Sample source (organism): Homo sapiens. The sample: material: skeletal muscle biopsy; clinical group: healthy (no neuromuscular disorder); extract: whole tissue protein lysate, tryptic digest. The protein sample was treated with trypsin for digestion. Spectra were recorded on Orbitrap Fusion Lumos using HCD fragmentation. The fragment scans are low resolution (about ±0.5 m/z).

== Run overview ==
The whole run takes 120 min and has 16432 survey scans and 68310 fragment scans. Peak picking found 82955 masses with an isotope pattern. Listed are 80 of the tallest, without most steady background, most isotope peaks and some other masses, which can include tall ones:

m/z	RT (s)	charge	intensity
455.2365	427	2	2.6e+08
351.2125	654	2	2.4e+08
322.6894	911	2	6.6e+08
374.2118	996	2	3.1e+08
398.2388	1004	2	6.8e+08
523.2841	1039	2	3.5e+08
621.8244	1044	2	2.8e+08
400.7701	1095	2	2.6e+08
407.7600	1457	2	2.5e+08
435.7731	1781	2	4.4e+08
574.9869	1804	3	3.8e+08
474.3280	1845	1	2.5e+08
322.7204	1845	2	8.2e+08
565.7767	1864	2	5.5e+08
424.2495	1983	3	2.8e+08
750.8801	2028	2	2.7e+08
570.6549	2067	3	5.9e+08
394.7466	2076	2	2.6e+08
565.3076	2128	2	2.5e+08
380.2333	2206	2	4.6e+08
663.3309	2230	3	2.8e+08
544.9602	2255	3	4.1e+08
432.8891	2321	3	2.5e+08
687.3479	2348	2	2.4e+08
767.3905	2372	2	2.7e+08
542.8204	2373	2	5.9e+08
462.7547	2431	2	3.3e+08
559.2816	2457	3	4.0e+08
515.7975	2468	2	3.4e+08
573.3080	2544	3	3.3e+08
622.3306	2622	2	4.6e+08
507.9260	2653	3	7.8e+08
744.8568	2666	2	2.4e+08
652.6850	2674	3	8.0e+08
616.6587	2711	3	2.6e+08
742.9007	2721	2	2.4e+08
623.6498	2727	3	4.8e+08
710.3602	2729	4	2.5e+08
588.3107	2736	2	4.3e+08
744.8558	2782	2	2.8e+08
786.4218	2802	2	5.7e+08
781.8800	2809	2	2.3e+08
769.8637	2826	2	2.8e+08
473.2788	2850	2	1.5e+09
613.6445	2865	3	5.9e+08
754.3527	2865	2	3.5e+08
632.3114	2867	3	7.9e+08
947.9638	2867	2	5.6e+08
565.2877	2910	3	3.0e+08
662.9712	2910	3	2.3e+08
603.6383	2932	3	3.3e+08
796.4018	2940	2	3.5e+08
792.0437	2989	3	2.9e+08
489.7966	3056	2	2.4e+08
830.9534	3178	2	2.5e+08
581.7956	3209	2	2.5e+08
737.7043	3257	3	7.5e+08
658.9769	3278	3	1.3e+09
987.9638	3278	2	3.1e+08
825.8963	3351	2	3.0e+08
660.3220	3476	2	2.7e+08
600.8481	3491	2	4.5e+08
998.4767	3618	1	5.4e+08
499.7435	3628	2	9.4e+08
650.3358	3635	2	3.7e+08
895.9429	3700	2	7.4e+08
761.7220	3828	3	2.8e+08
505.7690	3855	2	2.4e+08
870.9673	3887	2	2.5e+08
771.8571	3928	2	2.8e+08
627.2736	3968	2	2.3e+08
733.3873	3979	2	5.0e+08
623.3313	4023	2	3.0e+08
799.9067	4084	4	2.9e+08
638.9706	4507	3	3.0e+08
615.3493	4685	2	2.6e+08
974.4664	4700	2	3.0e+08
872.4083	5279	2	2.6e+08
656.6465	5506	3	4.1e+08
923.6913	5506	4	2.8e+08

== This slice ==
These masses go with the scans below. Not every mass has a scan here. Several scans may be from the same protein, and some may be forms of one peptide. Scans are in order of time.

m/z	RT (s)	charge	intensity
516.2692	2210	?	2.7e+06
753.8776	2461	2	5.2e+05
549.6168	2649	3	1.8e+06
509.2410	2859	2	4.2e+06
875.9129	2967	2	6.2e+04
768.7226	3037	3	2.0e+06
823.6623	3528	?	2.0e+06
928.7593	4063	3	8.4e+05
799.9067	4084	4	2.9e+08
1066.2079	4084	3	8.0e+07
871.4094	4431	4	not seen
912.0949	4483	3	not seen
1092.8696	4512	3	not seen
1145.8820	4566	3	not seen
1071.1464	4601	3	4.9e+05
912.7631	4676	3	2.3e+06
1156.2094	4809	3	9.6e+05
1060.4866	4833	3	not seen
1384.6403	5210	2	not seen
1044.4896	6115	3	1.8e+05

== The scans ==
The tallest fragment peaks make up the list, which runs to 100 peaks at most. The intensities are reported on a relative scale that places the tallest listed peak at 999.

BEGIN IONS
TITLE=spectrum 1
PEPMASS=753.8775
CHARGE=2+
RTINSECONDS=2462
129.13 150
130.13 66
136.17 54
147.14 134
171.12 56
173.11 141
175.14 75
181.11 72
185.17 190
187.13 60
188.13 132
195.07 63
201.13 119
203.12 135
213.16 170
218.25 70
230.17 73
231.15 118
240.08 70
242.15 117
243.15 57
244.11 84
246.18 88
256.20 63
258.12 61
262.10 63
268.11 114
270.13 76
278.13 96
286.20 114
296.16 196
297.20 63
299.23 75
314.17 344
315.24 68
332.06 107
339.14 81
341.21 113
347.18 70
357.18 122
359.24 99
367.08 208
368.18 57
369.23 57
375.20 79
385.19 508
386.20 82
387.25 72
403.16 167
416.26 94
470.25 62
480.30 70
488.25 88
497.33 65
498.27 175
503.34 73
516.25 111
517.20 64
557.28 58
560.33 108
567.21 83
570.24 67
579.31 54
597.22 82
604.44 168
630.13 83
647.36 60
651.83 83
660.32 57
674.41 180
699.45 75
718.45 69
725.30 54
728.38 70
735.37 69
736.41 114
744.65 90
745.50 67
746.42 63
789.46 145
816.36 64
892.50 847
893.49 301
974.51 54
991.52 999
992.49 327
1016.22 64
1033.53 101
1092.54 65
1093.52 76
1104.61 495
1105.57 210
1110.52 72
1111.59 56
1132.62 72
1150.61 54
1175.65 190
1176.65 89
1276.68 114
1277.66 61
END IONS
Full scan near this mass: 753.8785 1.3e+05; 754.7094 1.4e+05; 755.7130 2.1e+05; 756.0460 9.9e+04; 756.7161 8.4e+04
Assignment: ETTALVCDNGSGLVK
Reliability: very likely, 90%
Lower-ranked matches: none found
Fragment assignments: 991.52: y_10; 892.50: y_9; 385.19: b_4-H2O; 1104.61: y_11; 314.17: b_3-H2O; 992.49: y_10 isotope; 893.49: y_9 isotope; 1105.57: y_11 isotope; 1175.65: y_12; 674.41: y_7; 498.27: b_5-H2O; 213.16: b_2-H2O; 403.16: b_4; 129.13: y_1-H2O; 789.46: y_8; 203.12: a_2; 147.14: y_1; 231.15: b_2; 1276.68: y_13; 341.21: y_3-H2O; 516.25: b_5; 560.33: y_6; 332.06: b_3; 359.24: y_3; 416.26: y_4; 1176.65: y_12 isotope; 488.25: a_5; 246.18: y_2; 386.20: b_4-H2O isotope; 375.20: a_4; 503.34: y_5; 718.45: b_7; 1277.66: y_13 isotope; 974.51: y_10-NH3

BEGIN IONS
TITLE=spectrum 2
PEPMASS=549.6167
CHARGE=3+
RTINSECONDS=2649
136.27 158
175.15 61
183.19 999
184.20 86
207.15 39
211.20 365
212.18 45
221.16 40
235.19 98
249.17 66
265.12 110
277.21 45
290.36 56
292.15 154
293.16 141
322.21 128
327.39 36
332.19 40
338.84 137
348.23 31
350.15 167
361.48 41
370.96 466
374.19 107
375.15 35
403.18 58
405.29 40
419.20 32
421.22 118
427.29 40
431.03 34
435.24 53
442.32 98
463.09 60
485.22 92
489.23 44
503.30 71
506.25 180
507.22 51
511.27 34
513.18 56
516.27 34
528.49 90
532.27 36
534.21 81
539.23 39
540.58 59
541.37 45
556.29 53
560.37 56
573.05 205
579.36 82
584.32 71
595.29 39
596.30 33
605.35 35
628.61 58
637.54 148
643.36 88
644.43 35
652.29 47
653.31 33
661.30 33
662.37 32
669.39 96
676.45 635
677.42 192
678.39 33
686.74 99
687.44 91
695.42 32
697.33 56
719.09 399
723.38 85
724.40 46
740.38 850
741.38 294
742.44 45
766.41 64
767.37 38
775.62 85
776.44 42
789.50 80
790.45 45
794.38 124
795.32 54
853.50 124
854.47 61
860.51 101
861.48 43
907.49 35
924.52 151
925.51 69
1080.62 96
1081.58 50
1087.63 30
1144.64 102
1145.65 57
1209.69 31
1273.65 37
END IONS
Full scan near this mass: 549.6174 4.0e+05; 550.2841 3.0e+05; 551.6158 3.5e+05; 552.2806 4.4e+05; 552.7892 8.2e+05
Assignment: PIYEGYALPHAIM[Oxidation]R
Reliability: near certain, 99%
Lower-ranked matches: none found
Fragment assignments: 183.19: a_2; 740.38: y_6; 370.96: y_6 2+; 719.09: y_12 2+; 211.20: b_2; 741.38: y_6 isotope; 573.05: y_10 2+; 506.25: y_4; 924.52: y_8; 637.54: y_11 2+; 322.21: y_2; 794.38: b_7; 853.50: y_7; 374.19: b_3; 1144.64: y_10; 485.22: b_4-H2O; 643.36: y_5; 723.38: b_6; 775.62: y_13 2+; 503.30: b_4; 925.51: y_8 isotope; 854.47: y_7 isotope; 175.15: y_1; 1145.65: y_10 isotope; 560.37: b_5; 795.32: b_7 isotope; 435.24: y_3; 507.22: y_4 isotope; 724.40: b_6 isotope; 489.23: y_4-NH3; 427.29: y_7 2+; 1273.65: y_11; 907.49: b_8; 644.43: y_5 isotope; 375.15: b_3 isotope; 1087.63: y_9

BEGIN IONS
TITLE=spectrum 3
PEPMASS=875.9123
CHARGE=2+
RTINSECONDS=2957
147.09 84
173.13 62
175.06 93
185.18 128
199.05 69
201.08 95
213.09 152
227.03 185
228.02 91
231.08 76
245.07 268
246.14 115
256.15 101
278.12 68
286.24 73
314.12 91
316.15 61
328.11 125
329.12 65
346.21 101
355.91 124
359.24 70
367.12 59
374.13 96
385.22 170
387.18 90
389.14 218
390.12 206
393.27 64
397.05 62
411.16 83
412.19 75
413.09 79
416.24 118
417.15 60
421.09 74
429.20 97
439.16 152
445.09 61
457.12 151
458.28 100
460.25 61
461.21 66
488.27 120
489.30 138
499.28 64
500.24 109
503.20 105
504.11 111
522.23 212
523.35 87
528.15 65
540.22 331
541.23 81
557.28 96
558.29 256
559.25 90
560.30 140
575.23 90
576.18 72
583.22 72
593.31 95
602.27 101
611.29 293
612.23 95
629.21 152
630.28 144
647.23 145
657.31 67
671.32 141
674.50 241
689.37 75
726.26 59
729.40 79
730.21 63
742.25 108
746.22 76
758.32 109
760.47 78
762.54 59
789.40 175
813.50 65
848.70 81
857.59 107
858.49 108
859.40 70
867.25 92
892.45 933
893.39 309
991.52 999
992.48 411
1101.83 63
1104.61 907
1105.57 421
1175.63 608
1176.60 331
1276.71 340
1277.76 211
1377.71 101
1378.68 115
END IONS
Relative to scan 1, the neutral mass is about 244.07 Da heavier. The peaks in common include that scan's y_6, y_7, y_8, y_9, y_10, y_11, y_12 and y_13. Moved by the same mass: that scan's b_4 to 647.23 (b_6 here), b_5 to 760.47 (b_7 here).
Assignment: EDETTALVCDNGSGLVK
Reliability: very likely, 90%
Lower-ranked matches: none found
Fragment assignments: 991.52: y_10; 892.45: y_9; 1104.61: y_11; 1175.63: y_12; 1105.57: y_11 isotope; 992.48: y_10 isotope; 1276.71: y_13; 1176.60: y_12 isotope; 893.39: y_9 isotope; 245.07: b_2; 558.29: b_5-H2O; 674.50: y_7; 1277.76: y_13 isotope; 227.03: b_2-H2O; 789.40: y_8; 629.21: b_6-H2O; 457.12: b_4-H2O; 647.23: b_6; 560.30: y_6; 416.24: y_4; 503.20: y_5; 346.21: a_3; 1377.71: y_14; 374.13: b_3; 559.25: b_5-H2O isotope; 147.09: y_1; 760.47: b_7; 689.37: y_14 2+; 359.24: y_3; 859.40: b_8; 657.31: y_7-NH3

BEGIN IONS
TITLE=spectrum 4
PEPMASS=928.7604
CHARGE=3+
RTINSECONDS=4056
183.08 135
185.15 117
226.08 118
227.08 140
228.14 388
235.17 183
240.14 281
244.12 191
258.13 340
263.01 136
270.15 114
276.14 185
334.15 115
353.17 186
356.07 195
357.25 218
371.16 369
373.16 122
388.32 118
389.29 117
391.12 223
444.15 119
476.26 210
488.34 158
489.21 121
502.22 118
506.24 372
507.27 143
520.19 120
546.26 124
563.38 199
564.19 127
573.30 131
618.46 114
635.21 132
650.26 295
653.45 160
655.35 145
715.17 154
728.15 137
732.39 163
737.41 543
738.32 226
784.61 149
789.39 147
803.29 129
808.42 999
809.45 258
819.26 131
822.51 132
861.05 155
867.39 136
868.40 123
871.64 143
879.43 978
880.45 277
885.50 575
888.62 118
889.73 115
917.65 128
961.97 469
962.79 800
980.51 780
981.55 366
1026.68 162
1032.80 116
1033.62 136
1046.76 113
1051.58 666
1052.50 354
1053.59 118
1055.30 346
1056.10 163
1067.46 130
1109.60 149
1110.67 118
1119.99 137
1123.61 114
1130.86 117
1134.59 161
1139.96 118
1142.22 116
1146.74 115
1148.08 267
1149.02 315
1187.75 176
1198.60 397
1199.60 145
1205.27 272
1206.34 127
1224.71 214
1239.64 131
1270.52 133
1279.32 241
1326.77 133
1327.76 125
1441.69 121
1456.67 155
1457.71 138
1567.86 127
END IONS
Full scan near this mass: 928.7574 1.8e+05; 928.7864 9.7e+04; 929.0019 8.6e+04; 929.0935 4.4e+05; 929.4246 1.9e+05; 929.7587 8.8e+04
Assignment: EKLC[+31.9898]YVALDFENEM[+15.9949]ATAASSSSLEK
Reliability: toss-up, 40%
Lower-ranked matches: none found
Fragment assignments: 808.42: y_8; 879.43: y_9; 980.51: y_10; 1051.58: y_11; 737.41: y_7; 1198.60: y_12 or b_22 2+; 506.24: b_4; 371.16: b_3; 981.55: y_10 isotope; 1052.50: y_11 isotope; 258.13: b_2; 650.26: y_6; 240.14: b_2-H2O; 880.45: y_9 isotope; 809.45: y_8 isotope; 738.32: y_7 isotope; 476.26: y_4; 563.38: y_5; 276.14: y_2; 507.27: b_4 isotope; 867.39: b_14 2+; 1067.46: b_9; 546.26: y_5-NH3; 1441.69: y_14; 1139.96: y_21 2+; 389.29: y_3

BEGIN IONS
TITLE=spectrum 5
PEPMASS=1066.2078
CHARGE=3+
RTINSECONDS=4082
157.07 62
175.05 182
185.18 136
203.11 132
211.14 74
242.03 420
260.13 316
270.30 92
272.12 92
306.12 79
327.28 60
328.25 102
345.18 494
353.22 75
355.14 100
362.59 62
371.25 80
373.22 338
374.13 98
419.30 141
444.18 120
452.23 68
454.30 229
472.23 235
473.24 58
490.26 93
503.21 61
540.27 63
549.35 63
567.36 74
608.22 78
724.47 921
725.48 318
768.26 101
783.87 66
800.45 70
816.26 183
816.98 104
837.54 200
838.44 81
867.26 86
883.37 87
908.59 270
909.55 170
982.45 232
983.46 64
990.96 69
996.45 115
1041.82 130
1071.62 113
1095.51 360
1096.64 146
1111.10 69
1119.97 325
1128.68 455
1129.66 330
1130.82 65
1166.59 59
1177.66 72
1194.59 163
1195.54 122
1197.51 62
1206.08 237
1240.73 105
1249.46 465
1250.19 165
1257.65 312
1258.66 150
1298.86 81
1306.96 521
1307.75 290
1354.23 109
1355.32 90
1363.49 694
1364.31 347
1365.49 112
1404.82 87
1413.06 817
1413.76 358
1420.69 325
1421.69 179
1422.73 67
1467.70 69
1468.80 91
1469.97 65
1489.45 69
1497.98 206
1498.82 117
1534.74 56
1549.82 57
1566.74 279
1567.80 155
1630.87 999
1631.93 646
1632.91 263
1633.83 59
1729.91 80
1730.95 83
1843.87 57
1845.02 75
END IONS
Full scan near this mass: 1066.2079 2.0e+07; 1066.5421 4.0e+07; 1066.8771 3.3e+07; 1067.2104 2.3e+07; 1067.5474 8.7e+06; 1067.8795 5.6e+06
Assignment: TTGIVLDSGDGVTHNVPIYEGYALPHAIMR
Reliability: near certain, 99%
Lower-ranked matches: none found
Fragment assignments: 1630.87: y_14; 724.47: y_6; 1413.06: y_26 2+; 1363.49: y_25 2+; 1631.93: y_14 isotope; 1306.96: y_24 2+; 345.18: a_4; 1249.46: y_23 2+; 1128.68: y_10; 373.22: b_4; 1129.66: y_10 isotope; 1119.97: y_20 2+; 1420.69: y_12; 725.48: y_6 isotope; 260.13: b_3; 1257.65: y_11; 1566.74: b_16; 908.59: y_8; 1206.08: y_22 2+; 472.23: b_5; 454.30: b_5-H2O; 1497.98: y_28 2+; 837.54: y_7; 175.05: y_1; 1421.69: y_12 isotope; 909.55: y_8 isotope; 1567.80: b_16 isotope; 1258.66: y_11 isotope; 419.30: y_3; 185.18: b_2-H2O; 203.11: b_2; 1041.82: y_18 2+; 1071.62: y_9; 1354.23: b_26 2+ or y_25-H2O 2+; 355.14: b_4-H2O; 374.13: b_4 isotope; 490.26: y_4; 1730.95: y_15 isotope; 838.44: y_7 isotope; 1729.91: y_15; 306.12: y_2; 1845.02: y_16 isotope; 567.36: b_6-H2O; 990.96: y_17 2+; 1467.70: b_15; 783.87: b_16 2+; 157.07: y_1-H2O; 1843.87: y_16; 1549.82: b_16-NH3

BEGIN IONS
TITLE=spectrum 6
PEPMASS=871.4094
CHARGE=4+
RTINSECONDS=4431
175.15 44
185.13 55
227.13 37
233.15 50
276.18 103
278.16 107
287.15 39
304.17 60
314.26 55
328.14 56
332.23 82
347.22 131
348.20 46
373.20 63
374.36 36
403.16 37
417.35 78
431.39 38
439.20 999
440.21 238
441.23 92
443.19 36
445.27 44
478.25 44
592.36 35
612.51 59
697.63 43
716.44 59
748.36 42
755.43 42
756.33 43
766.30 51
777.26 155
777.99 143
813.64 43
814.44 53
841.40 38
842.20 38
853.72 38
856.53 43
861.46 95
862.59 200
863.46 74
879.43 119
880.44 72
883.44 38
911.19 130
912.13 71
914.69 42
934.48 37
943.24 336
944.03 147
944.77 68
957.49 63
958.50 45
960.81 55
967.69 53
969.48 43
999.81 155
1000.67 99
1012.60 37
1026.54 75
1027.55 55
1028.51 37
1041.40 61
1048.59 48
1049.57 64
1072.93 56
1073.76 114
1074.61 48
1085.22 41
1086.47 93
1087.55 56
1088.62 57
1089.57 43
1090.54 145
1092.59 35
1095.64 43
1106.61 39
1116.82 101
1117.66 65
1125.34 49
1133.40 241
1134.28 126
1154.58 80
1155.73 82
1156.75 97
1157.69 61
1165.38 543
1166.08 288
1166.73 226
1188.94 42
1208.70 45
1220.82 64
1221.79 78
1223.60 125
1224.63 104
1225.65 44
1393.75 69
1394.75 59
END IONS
Assignment: FRC[+31.9898]PETLFQPSFIGM[+15.9949]ESAGIHETTYNSIMK
Reliability: toss-up, 40%
Lower-ranked matches: none found
Fragment assignments: 439.20: b_3; 1165.38: y_21 2+; 943.24: y_17 2+; 440.21: b_3 isotope; 777.26: y_21 3+; 999.81: y_18 2+; 1223.60: y_10; 879.43: b_7; 278.16: y_2; 1224.63: y_10 isotope; 276.18: a_2; 1116.82: y_20 2+; 861.46: b_7-H2O; 1086.47: y_9; 1154.58: b_9; 1026.54: b_8; 880.44: b_7 isotope; 1393.75: y_12; 304.17: b_2; 1394.75: y_12 isotope; 1087.55: y_9 isotope; 1027.55: b_8 isotope; 766.30: b_6; 478.25: y_4; 856.53: y_7; 755.43: y_6; 748.36: b_6-H2O; 287.15: b_2-NH3; 592.36: y_5

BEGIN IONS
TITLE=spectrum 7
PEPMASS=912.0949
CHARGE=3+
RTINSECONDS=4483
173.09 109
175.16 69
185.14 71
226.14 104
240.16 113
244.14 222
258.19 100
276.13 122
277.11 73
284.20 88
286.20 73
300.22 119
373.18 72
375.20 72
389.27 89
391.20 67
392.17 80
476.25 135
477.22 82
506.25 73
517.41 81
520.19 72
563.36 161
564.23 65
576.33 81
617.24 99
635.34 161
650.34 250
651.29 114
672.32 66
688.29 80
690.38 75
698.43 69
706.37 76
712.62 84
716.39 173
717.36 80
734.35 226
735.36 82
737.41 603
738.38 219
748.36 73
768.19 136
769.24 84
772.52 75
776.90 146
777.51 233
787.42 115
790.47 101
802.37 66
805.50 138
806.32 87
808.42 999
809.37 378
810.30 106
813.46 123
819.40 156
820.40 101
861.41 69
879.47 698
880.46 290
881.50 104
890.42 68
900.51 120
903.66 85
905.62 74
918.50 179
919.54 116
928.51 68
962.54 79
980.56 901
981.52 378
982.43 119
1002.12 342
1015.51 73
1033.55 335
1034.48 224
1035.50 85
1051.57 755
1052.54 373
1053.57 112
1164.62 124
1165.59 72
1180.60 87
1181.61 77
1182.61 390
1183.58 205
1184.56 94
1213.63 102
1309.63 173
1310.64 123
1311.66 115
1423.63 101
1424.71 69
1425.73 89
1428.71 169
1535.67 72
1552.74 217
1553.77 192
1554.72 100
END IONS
Assignment: EKLCYVALDFENE[-18.0106]M[+15.9949]ATAASSSSLEK
Reliability: long shot, 25%
Lower-ranked matches: EKLCYVALDFENEM[+15.9949]AT[-18.0106]AASSSSLEK (long shot, 10%)
Fragment assignments under the best match: 808.42: y_8; 980.56: y_10; 1051.57: y_11; 879.47: y_9; 737.41: y_7; 1182.61: b_10 or y_22 2+; 809.37: y_8 isotope; 981.52: y_10 isotope; 1052.54: y_11 isotope; 1033.55: y_11-H2O; 880.46: y_9 isotope; 650.34: y_6; 1034.48: y_11-H2O isotope; 738.38: y_7 isotope; 1552.74: y_15; 1553.77: y_15 isotope; 1309.63: y_13; 563.36: y_5; 776.90: y_15 2+; 476.25: y_4; 1164.62: b_10-H2O or b_22-H2O 2+; 1310.64: y_13 isotope; 276.13: y_2; 651.29: y_6 isotope; 240.16: b_2-H2O; 790.47: b_7-NH3 or y_8-H2O; 1423.63: y_14; 258.19: b_2; 389.27: y_3; 1425.73: b_12; 1180.60: y_12-H2O; 712.62: y_14 2+; 962.54: y_10-H2O; 1535.67: y_15-NH3; 1424.71: y_14 isotope; 861.41: y_9-H2O; 928.51: b_16 2+; 564.23: y_5 isotope

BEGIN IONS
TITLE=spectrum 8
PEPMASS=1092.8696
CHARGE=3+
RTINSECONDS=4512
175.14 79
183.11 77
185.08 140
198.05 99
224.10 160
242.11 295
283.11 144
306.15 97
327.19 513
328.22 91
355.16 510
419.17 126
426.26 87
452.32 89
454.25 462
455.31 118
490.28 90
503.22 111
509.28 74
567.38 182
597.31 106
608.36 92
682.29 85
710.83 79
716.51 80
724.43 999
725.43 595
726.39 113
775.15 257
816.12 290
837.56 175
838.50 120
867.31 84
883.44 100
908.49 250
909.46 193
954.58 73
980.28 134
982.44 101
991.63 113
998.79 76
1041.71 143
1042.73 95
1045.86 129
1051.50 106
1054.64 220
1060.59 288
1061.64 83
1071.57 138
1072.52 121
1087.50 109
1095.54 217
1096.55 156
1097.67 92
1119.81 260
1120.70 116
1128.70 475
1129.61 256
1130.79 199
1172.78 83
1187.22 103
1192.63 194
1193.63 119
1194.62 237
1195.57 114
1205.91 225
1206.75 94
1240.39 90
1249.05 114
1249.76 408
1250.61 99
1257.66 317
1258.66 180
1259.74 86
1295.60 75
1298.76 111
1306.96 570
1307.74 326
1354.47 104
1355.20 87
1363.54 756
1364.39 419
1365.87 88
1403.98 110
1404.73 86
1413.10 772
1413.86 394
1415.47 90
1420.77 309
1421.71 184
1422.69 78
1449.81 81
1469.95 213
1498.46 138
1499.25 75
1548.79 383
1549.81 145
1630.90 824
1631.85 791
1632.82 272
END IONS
Assignment: TT[Phospho]GIVLDSGDGVTHNVPIYEGYALPHAIMR
Reliability: toss-up, 45%
Lower-ranked matches: T[Phospho]TGIVLDSGDGVTHNVPIYEGYALPHAIMR (toss-up, 45%)
Fragment assignments under the best match: 724.43: y_6; 1630.90: y_14; 1631.85: y_14 isotope; 1413.10: y_26 2+; 1363.54: y_25 2+; 725.43: y_6 isotope; 1306.96: y_24 2+; 355.16: b_4-H3PO4; 1128.70: y_10; 454.25: b_5-H3PO4; 1548.79: b_16-H3PO4; 1257.66: y_11; 1420.77: y_12; 242.11: b_3-H3PO4; 816.12: y_14 2+; 1060.59: precursor-H3PO4 3+; 1119.81: y_20 2+; 775.15: b_16-H3PO4 2+; 1129.61: y_10 isotope; 908.49: y_8; 1205.91: y_22 2+; 1054.64: y_9-NH3 or b_21-H3PO4 2+; 1421.71: y_12 isotope; 567.38: b_6-H3PO4; 1258.66: y_11 isotope; 837.56: y_7; 1549.81: b_16-H3PO4 isotope; 283.11: b_2; 1041.71: y_18 2+; 185.08: b_2-H3PO4; 1071.57: y_9; 419.17: y_3 or y_7 2+; 838.50: y_7 isotope; 455.31: b_5-H3PO4 isotope; 1249.05: y_23 2+; 306.15: y_2; 490.28: y_4; 867.31: b_8; 175.14: y_1; 710.83: y_12 2+

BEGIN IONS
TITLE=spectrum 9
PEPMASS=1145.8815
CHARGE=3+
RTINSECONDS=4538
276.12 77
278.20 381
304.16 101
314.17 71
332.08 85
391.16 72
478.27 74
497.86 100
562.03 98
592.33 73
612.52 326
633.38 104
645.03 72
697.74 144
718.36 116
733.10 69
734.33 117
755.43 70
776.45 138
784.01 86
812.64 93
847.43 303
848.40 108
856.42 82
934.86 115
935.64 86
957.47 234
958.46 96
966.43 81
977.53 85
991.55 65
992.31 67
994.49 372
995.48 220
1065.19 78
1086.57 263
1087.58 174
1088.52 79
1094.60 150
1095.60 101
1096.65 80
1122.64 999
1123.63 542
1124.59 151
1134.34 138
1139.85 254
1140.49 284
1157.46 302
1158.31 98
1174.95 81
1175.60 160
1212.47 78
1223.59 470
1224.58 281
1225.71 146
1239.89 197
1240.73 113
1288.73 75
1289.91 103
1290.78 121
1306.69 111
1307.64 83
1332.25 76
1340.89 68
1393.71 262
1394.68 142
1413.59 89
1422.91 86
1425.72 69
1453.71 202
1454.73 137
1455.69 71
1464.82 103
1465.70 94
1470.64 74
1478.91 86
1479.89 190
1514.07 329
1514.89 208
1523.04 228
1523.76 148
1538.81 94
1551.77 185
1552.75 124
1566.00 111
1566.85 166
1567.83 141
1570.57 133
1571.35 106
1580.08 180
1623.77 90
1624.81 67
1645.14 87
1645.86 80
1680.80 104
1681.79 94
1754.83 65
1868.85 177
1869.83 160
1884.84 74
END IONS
Assignment: FRCPETLFQPSFIGMESAGIHETTYNSIMK isolated at M+1
Reliability: very likely, 90%
Lower-ranked matches: none found
Fragment assignments: 1122.64: b_9; 1123.63: b_9 isotope; 1223.59: y_10; 278.20: y_2; 994.49: b_8; 612.52: y_10 2+; 847.43: b_7; 1157.46: y_21 2+; 1224.58: y_10 isotope; 1086.57: y_9; 1393.71: y_12; 1139.85: precursor-H2O 3+; 957.47: y_8; 1523.04: b_27 2+; 995.48: b_8 isotope; 1453.71: b_12; 1239.89: b_22 2+; 1551.77: y_14; 1868.85: y_17; 1087.58: y_9 isotope; 1566.85: b_13; 1869.83: y_17 isotope; 1094.60: a_9; 1394.68: y_12 isotope; 1567.83: b_13 isotope; 776.45: y_14 2+; 1454.73: b_12 isotope; 1552.75: y_14 isotope; 734.33: b_6; 934.86: y_17 2+ or y_25 3+; 1306.69: b_11; 848.40: b_7 isotope; 1680.80: y_15; 633.38: b_5; 1464.82: y_13; 304.16: b_2; 497.86: b_8 2+; 562.03: b_9 2+; 958.46: y_8 isotope; 1538.81: a_13; 1465.70: y_13 isotope; 1681.79: y_15 isotope; 812.64: b_14 2+; 1623.77: b_14; 784.01: b_13 2+ or b_21 3+; 1307.64: b_11 isotope; 856.42: y_7; 1174.95: b_21 2+; 1065.19: y_19 2+; 276.12: a_2; 1288.73: b_11-H2O; 478.27: y_4; 592.33: y_5; 391.16: y_3; 755.43: y_6; 733.10: y_13 2+; 1425.72: a_12; 1340.89: b_24 2+; 1624.81: b_14 isotope; 991.55: y_18 2+; 1754.83: b_15

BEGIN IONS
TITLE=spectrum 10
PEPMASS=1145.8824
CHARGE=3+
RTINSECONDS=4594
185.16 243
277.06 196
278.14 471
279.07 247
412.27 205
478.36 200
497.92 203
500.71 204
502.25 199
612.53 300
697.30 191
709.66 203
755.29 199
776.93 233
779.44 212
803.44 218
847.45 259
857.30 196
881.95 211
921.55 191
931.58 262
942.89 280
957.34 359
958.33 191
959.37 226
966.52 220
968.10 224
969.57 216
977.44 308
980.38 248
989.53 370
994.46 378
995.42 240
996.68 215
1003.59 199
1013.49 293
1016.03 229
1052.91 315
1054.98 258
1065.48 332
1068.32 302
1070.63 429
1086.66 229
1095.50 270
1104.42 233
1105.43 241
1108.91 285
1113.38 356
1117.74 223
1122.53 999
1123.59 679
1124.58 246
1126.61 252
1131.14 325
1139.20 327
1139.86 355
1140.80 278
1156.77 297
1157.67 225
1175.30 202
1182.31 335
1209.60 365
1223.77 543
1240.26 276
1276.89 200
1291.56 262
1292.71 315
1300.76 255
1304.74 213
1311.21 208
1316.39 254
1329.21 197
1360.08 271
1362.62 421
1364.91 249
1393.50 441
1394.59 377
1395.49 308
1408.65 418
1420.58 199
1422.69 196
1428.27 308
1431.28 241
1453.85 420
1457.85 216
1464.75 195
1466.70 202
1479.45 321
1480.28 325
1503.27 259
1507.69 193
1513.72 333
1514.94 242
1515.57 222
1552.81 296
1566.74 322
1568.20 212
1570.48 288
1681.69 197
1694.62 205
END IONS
Assignment: FRCPETLFQPSFIGMESAGIHETTYNSIMK isolated at M+1
Reliability: likely, 80%
Lower-ranked matches: none found
Fragment assignments: 1122.53: b_9; 1123.59: b_9 isotope; 1223.77: y_10; 278.14: y_2; 1393.50: y_12; 1453.85: b_12; 994.46: b_8; 1394.59: y_12 isotope; 957.34: y_8; 1139.86: precursor-H2O 3+; 1513.72: b_27-H2O 2+; 1065.48: y_19 2+; 1479.45: b_26 2+; 612.53: y_10 2+; 1108.91: y_20 2+; 847.45: b_7; 1105.43: b_9-NH3; 995.42: b_8 isotope; 1104.42: b_9-H2O; 1086.66: y_9; 497.92: b_8 2+; 1175.30: b_21 2+; 1466.70: y_26 2+; 478.36: y_4; 755.29: y_6; 1464.75: y_13; 697.30: y_12 2+; 958.33: y_8 isotope

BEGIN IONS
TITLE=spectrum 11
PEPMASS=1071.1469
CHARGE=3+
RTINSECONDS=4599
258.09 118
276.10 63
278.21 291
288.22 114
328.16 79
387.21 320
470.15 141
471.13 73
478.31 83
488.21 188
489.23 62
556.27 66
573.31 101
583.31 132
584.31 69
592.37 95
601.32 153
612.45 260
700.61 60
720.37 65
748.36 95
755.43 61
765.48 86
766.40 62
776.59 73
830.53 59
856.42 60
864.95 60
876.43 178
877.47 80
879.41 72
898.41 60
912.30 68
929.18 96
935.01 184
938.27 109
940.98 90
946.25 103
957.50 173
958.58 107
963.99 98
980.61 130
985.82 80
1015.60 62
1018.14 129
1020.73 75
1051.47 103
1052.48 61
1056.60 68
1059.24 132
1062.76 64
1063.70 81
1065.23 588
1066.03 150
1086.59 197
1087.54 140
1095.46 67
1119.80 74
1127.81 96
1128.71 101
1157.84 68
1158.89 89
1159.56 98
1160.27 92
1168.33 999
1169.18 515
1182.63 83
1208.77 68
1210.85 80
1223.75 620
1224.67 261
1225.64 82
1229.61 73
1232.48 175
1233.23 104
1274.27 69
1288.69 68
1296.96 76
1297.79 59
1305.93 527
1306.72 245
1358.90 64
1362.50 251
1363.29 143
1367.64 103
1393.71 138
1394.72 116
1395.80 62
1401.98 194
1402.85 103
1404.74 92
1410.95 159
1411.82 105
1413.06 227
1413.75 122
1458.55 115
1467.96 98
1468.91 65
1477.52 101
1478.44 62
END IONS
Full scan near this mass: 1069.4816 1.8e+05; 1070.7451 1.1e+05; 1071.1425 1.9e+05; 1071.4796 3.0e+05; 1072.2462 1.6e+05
Assignment: CPET[+79.9663]LFQPSFIGMESAGIHETTYNSIMK
Reliability: toss-up, 50%
Lower-ranked matches: CPETLFQPS[+79.9663]FIGMESAGIHETTYNSIMK (long shot, 20%)
Fragment assignments under the best match: 1223.75: y_10; 278.21: y_2; 1224.67: y_10 isotope; 612.45: y_10 2+; 1362.50: b_25-H3PO4 2+; 1086.59: y_9; 935.01: y_17 2+; 957.50: y_8; 1087.54: y_9 isotope; 1393.71: y_12; 1394.72: y_12 isotope; 958.58: y_8 isotope; 946.25: b_18-H3PO4 2+; 1367.64: b_24 2+; 1467.96: b_26 2+; 592.37: y_5; 478.31: y_4; 1063.70: b_19 2+; 776.59: y_14 2+; 755.43: y_6; 856.42: y_7; 898.41: b_8-H3PO4

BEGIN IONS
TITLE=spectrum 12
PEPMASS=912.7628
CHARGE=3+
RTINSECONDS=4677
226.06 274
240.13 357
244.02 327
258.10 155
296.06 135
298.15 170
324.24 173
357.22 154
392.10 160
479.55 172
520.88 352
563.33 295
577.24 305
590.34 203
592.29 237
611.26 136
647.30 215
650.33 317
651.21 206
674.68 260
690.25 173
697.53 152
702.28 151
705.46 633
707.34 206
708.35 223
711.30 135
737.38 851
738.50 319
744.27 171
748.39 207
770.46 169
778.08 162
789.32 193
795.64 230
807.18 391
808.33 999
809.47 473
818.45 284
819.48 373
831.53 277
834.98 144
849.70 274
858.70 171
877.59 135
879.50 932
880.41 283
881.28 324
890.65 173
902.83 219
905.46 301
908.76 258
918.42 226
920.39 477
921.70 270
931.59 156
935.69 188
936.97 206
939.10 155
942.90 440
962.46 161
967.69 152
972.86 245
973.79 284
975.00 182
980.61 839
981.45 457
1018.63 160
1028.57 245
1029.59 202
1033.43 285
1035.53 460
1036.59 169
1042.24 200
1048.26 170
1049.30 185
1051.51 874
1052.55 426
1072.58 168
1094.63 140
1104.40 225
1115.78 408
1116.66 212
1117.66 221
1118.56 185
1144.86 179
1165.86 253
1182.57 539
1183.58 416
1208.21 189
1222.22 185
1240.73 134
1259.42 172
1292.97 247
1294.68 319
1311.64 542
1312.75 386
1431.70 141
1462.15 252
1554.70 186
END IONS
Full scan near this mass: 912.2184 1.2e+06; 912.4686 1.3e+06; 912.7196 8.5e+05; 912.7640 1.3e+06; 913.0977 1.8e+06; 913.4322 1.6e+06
Assignment: EKLCYVALDFENEMATAASSSSLEK
Reliability: very likely, 90%
Lower-ranked matches: none found
Fragment assignments: 808.33: y_8; 879.50: y_9; 1051.51: y_11; 737.38: y_7; 980.61: y_10; 1311.64: y_13 or b_11; 1182.57: y_12 or b_10; 920.39: b_8 or b_16-H2O 2+; 809.47: y_8 isotope; 1035.53: b_9; 981.45: y_10 isotope; 1052.55: y_11 isotope; 240.13: b_2-H2O; 738.50: y_7 isotope; 650.33: y_6; 563.33: y_5; 880.41: y_9 isotope; 908.76: y_17 2+; 708.35: a_6; 1554.70: y_15 or b_13; 1222.22: b_23-H2O 2+; 1036.59: b_9 isotope; 778.08: y_15 2+ or b_13 2+; 962.46: y_10-H2O; 258.10: b_2

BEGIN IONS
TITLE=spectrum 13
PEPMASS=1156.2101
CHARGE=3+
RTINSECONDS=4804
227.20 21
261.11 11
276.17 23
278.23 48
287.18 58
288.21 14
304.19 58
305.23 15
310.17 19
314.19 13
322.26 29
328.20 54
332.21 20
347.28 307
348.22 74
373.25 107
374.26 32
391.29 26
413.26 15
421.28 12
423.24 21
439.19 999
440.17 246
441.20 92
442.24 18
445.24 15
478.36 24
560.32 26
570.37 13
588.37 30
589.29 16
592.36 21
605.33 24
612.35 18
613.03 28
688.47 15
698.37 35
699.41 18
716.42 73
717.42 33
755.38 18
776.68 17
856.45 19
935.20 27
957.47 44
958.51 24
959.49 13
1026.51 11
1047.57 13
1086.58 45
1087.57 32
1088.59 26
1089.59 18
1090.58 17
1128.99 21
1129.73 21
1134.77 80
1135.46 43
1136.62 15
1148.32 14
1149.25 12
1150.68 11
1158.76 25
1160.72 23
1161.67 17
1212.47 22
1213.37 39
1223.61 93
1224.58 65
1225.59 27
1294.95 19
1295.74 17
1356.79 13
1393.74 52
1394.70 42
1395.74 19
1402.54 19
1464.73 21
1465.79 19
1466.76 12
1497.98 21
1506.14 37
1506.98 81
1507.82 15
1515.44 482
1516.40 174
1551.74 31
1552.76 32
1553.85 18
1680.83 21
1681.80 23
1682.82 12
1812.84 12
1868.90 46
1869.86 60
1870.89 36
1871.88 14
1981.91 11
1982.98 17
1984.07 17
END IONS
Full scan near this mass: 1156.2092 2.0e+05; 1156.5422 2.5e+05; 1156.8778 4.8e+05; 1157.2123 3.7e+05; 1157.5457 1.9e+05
Assignment: FRC[+31.9898]PETLFQPSFIGMESAGIHETTYNSIMK
Reliability: long shot, 35%
Lower-ranked matches: none found
Fragment assignments: 439.19: b_3; 440.17: b_3 isotope; 373.25: y_3-H2O; 1223.61: y_10; 1224.58: y_10 isotope; 1869.86: y_17 isotope; 304.19: b_2; 287.18: b_2-NH3; 1393.74: y_12; 278.23: y_2; 1868.90: y_17; 1086.58: y_9; 957.47: y_8; 1394.70: y_12 isotope; 1087.57: y_9 isotope; 1552.76: y_14 isotope; 1551.74: y_14; 391.29: y_3; 478.36: y_4; 276.17: a_2; 1681.80: y_15 isotope; 592.36: y_5; 1464.73: y_13; 1680.83: y_15; 1465.79: y_13 isotope

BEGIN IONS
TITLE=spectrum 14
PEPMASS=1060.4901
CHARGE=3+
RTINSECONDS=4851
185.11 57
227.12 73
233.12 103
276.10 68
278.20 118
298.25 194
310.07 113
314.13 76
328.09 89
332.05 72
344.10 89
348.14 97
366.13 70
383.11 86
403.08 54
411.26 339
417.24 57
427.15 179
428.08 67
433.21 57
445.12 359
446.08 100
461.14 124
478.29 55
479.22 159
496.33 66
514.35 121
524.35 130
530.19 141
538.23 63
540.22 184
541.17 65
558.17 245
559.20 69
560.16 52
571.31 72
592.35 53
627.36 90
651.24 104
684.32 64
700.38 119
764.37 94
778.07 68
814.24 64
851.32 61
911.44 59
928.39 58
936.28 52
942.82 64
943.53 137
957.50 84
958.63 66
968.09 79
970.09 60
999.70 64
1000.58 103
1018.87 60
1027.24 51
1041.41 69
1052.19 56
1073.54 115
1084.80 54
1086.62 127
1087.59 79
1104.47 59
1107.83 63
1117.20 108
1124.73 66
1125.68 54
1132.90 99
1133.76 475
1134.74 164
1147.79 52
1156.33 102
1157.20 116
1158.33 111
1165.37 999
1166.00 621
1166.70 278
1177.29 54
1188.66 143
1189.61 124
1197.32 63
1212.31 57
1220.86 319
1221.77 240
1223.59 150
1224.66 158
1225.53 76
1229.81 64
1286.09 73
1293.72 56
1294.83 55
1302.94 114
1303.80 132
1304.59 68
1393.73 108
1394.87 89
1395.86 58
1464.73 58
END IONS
Assignment: C[+31.9898]PETLFQPSFIGM[+15.9949]ESAGIHETTYNSIMK
Reliability: long shot, 35%
Lower-ranked matches: none found
Fragment assignments: 1165.37: y_21 2+; 445.12: b_4-H2O; 558.17: b_5-H2O; 479.22: y_8 2+; 1223.59: y_10; 1086.62: y_9; 278.20: y_2; 1302.94: y_23 2+; 1393.73: y_12; 233.12: b_2; 446.08: b_4-H2O isotope; 1394.87: y_12 isotope; 344.10: b_3-H2O; 957.50: y_8; 1087.59: y_9 isotope; 559.20: b_5-H2O isotope; 958.63: y_8 isotope; 999.70: y_18 2+; 851.32: b_7; 1464.73: y_13; 478.29: y_4; 592.35: y_5

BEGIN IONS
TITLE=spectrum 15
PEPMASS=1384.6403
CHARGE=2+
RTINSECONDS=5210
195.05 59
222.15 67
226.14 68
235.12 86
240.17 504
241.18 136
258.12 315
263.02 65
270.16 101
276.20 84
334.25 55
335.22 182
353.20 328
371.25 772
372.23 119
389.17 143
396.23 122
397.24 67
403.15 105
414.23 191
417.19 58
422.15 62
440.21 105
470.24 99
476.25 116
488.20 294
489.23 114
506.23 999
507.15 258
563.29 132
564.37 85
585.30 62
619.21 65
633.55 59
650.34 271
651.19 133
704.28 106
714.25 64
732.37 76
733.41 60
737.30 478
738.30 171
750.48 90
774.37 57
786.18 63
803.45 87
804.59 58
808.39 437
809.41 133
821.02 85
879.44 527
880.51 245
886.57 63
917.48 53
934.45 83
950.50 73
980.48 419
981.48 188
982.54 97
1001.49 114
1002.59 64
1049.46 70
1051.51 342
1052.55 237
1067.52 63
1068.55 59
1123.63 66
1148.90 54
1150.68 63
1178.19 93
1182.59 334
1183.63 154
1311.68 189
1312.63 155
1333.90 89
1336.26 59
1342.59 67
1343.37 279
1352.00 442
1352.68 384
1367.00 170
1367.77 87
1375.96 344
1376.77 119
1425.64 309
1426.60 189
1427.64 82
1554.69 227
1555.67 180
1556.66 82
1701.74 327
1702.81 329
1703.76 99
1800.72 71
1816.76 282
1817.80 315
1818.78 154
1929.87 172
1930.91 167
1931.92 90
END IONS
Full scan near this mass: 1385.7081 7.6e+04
Assignment: no confident match

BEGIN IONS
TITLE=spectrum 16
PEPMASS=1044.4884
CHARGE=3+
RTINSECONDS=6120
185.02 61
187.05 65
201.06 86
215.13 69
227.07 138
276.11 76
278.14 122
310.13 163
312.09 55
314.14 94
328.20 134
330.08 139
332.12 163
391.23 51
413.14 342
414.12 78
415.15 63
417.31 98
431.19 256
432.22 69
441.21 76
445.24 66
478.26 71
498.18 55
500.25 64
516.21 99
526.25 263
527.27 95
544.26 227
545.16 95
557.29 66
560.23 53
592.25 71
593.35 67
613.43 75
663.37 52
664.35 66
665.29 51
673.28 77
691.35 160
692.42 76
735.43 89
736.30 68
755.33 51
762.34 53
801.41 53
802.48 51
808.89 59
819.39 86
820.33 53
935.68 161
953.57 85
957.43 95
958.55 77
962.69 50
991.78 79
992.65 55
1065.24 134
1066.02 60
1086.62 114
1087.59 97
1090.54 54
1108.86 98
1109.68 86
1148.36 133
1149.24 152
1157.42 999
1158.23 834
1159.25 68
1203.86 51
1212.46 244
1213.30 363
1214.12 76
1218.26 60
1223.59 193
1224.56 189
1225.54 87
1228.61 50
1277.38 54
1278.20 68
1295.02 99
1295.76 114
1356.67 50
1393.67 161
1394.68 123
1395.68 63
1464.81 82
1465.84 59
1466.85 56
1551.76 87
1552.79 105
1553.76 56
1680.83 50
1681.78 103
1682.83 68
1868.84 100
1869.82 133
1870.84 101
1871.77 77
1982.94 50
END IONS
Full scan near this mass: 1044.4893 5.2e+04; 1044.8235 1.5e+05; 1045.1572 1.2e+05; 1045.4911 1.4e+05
Assignment: CPETLFQPSFIGMESAGIHETTYNSIMK
Reliability: very likely, 90%
Lower-ranked matches: none found
Fragment assignments: 1157.42: y_21 2+; 413.14: b_4-H2O; 526.25: b_5-H2O; 431.19: b_4; 544.26: b_5; 1223.59: y_10; 1393.67: y_12; 691.35: b_6; 330.08: b_3; 1065.24: y_19 2+; 1869.82: y_17 isotope; 1394.68: y_12 isotope; 278.14: y_2; 1086.62: y_9; 1868.84: y_17; 1295.02: y_23 2+; 516.21: a_5; 1108.86: y_20 2+; 1087.59: y_9 isotope; 957.43: y_8; 545.16: b_5 isotope; 527.27: b_5-H2O isotope; 1551.76: y_14; 201.06: b_2; 819.39: b_7; 1464.81: y_13; 991.78: y_18 2+; 414.12: b_4-H2O isotope; 673.28: b_6-H2O; 692.42: b_6 isotope; 478.26: y_4; 592.25: y_5; 432.22: b_4 isotope; 1465.84: y_13 isotope; 312.09: b_3-H2O; 801.41: b_7-H2O; 820.33: b_7 isotope; 663.37: a_6; 391.23: y_3; 755.33: y_6; 1680.83: y_15

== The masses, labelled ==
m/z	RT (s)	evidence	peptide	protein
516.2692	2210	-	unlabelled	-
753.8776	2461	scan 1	ETTALVCDNGSGLVK	ACTA1 (or a close relative)
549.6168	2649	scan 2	PIYEGYALPHAIM[Oxidation]R	ACTA1 (or a close relative)
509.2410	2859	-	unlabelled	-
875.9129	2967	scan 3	EDETTALVCDNGSGLVK	ACTA1
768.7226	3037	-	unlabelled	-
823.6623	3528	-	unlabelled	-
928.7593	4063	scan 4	EKLC[+31.9898]YVALDFENEM[+15.9949]ATAASSSSLEK (only a guess)	ACTA1 (or a close relative), if the peptide is right
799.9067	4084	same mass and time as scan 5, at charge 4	TTGIVLDSGDGVTHNVPIYEGYALPHAIMR	ACTA1 (or a close relative)
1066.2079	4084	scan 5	TTGIVLDSGDGVTHNVPIYEGYALPHAIMR	ACTA1 (or a close relative)
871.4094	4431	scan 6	FRC[+31.9898]PETLFQPSFIGM[+15.9949]ESAGIHETTYNSIMK (only a guess)	ACTA1 (or a close relative), if the peptide is right
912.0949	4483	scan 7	EKLCYVALDFENE[-18.0106]M[+15.9949]ATAASSSSLEK (only a guess)	ACTA1 (or a close relative), if the peptide is right
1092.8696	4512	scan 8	TT[Phospho]GIVLDSGDGVTHNVPIYEGYALPHAIMR (site uncertain)	ACTA1 (or a close relative)
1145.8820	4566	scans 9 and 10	FRCPETLFQPSFIGMESAGIHETTYNSIMK isolated at M+1	ACTA1 (or a close relative)
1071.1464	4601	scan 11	CPET[+79.9663]LFQPSFIGMESAGIHETTYNSIMK (only a guess)	ACTA1 (or a close relative), if the peptide is right
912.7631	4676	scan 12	EKLCYVALDFENEMATAASSSSLEK	ACTA1 (or a close relative)
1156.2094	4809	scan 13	FRC[+31.9898]PETLFQPSFIGMESAGIHETTYNSIMK (only a guess)	ACTA1 (or a close relative), if the peptide is right
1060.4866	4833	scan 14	C[+31.9898]PETLFQPSFIGM[+15.9949]ESAGIHETTYNSIMK (only a guess)	ACTA1 (or a close relative), if the peptide is right
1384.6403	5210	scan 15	unlabelled	-
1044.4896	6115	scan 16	CPETLFQPSFIGMESAGIHETTYNSIMK	ACTA1 (or a close relative)

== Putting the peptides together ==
- Scans 1, 2, 3, 5, 8, 9, 12 and 16: 7 peptides of Actin, alpha skeletal muscle (ACTA1, P68133). These scans cover residues 4-20, 150-179, 216-240 and 257-286 of its 377 residues. 6 of the peptides could also come from a close relative. Scans 4, 6, 7, 10, 11, 13 and 14 may belong here too.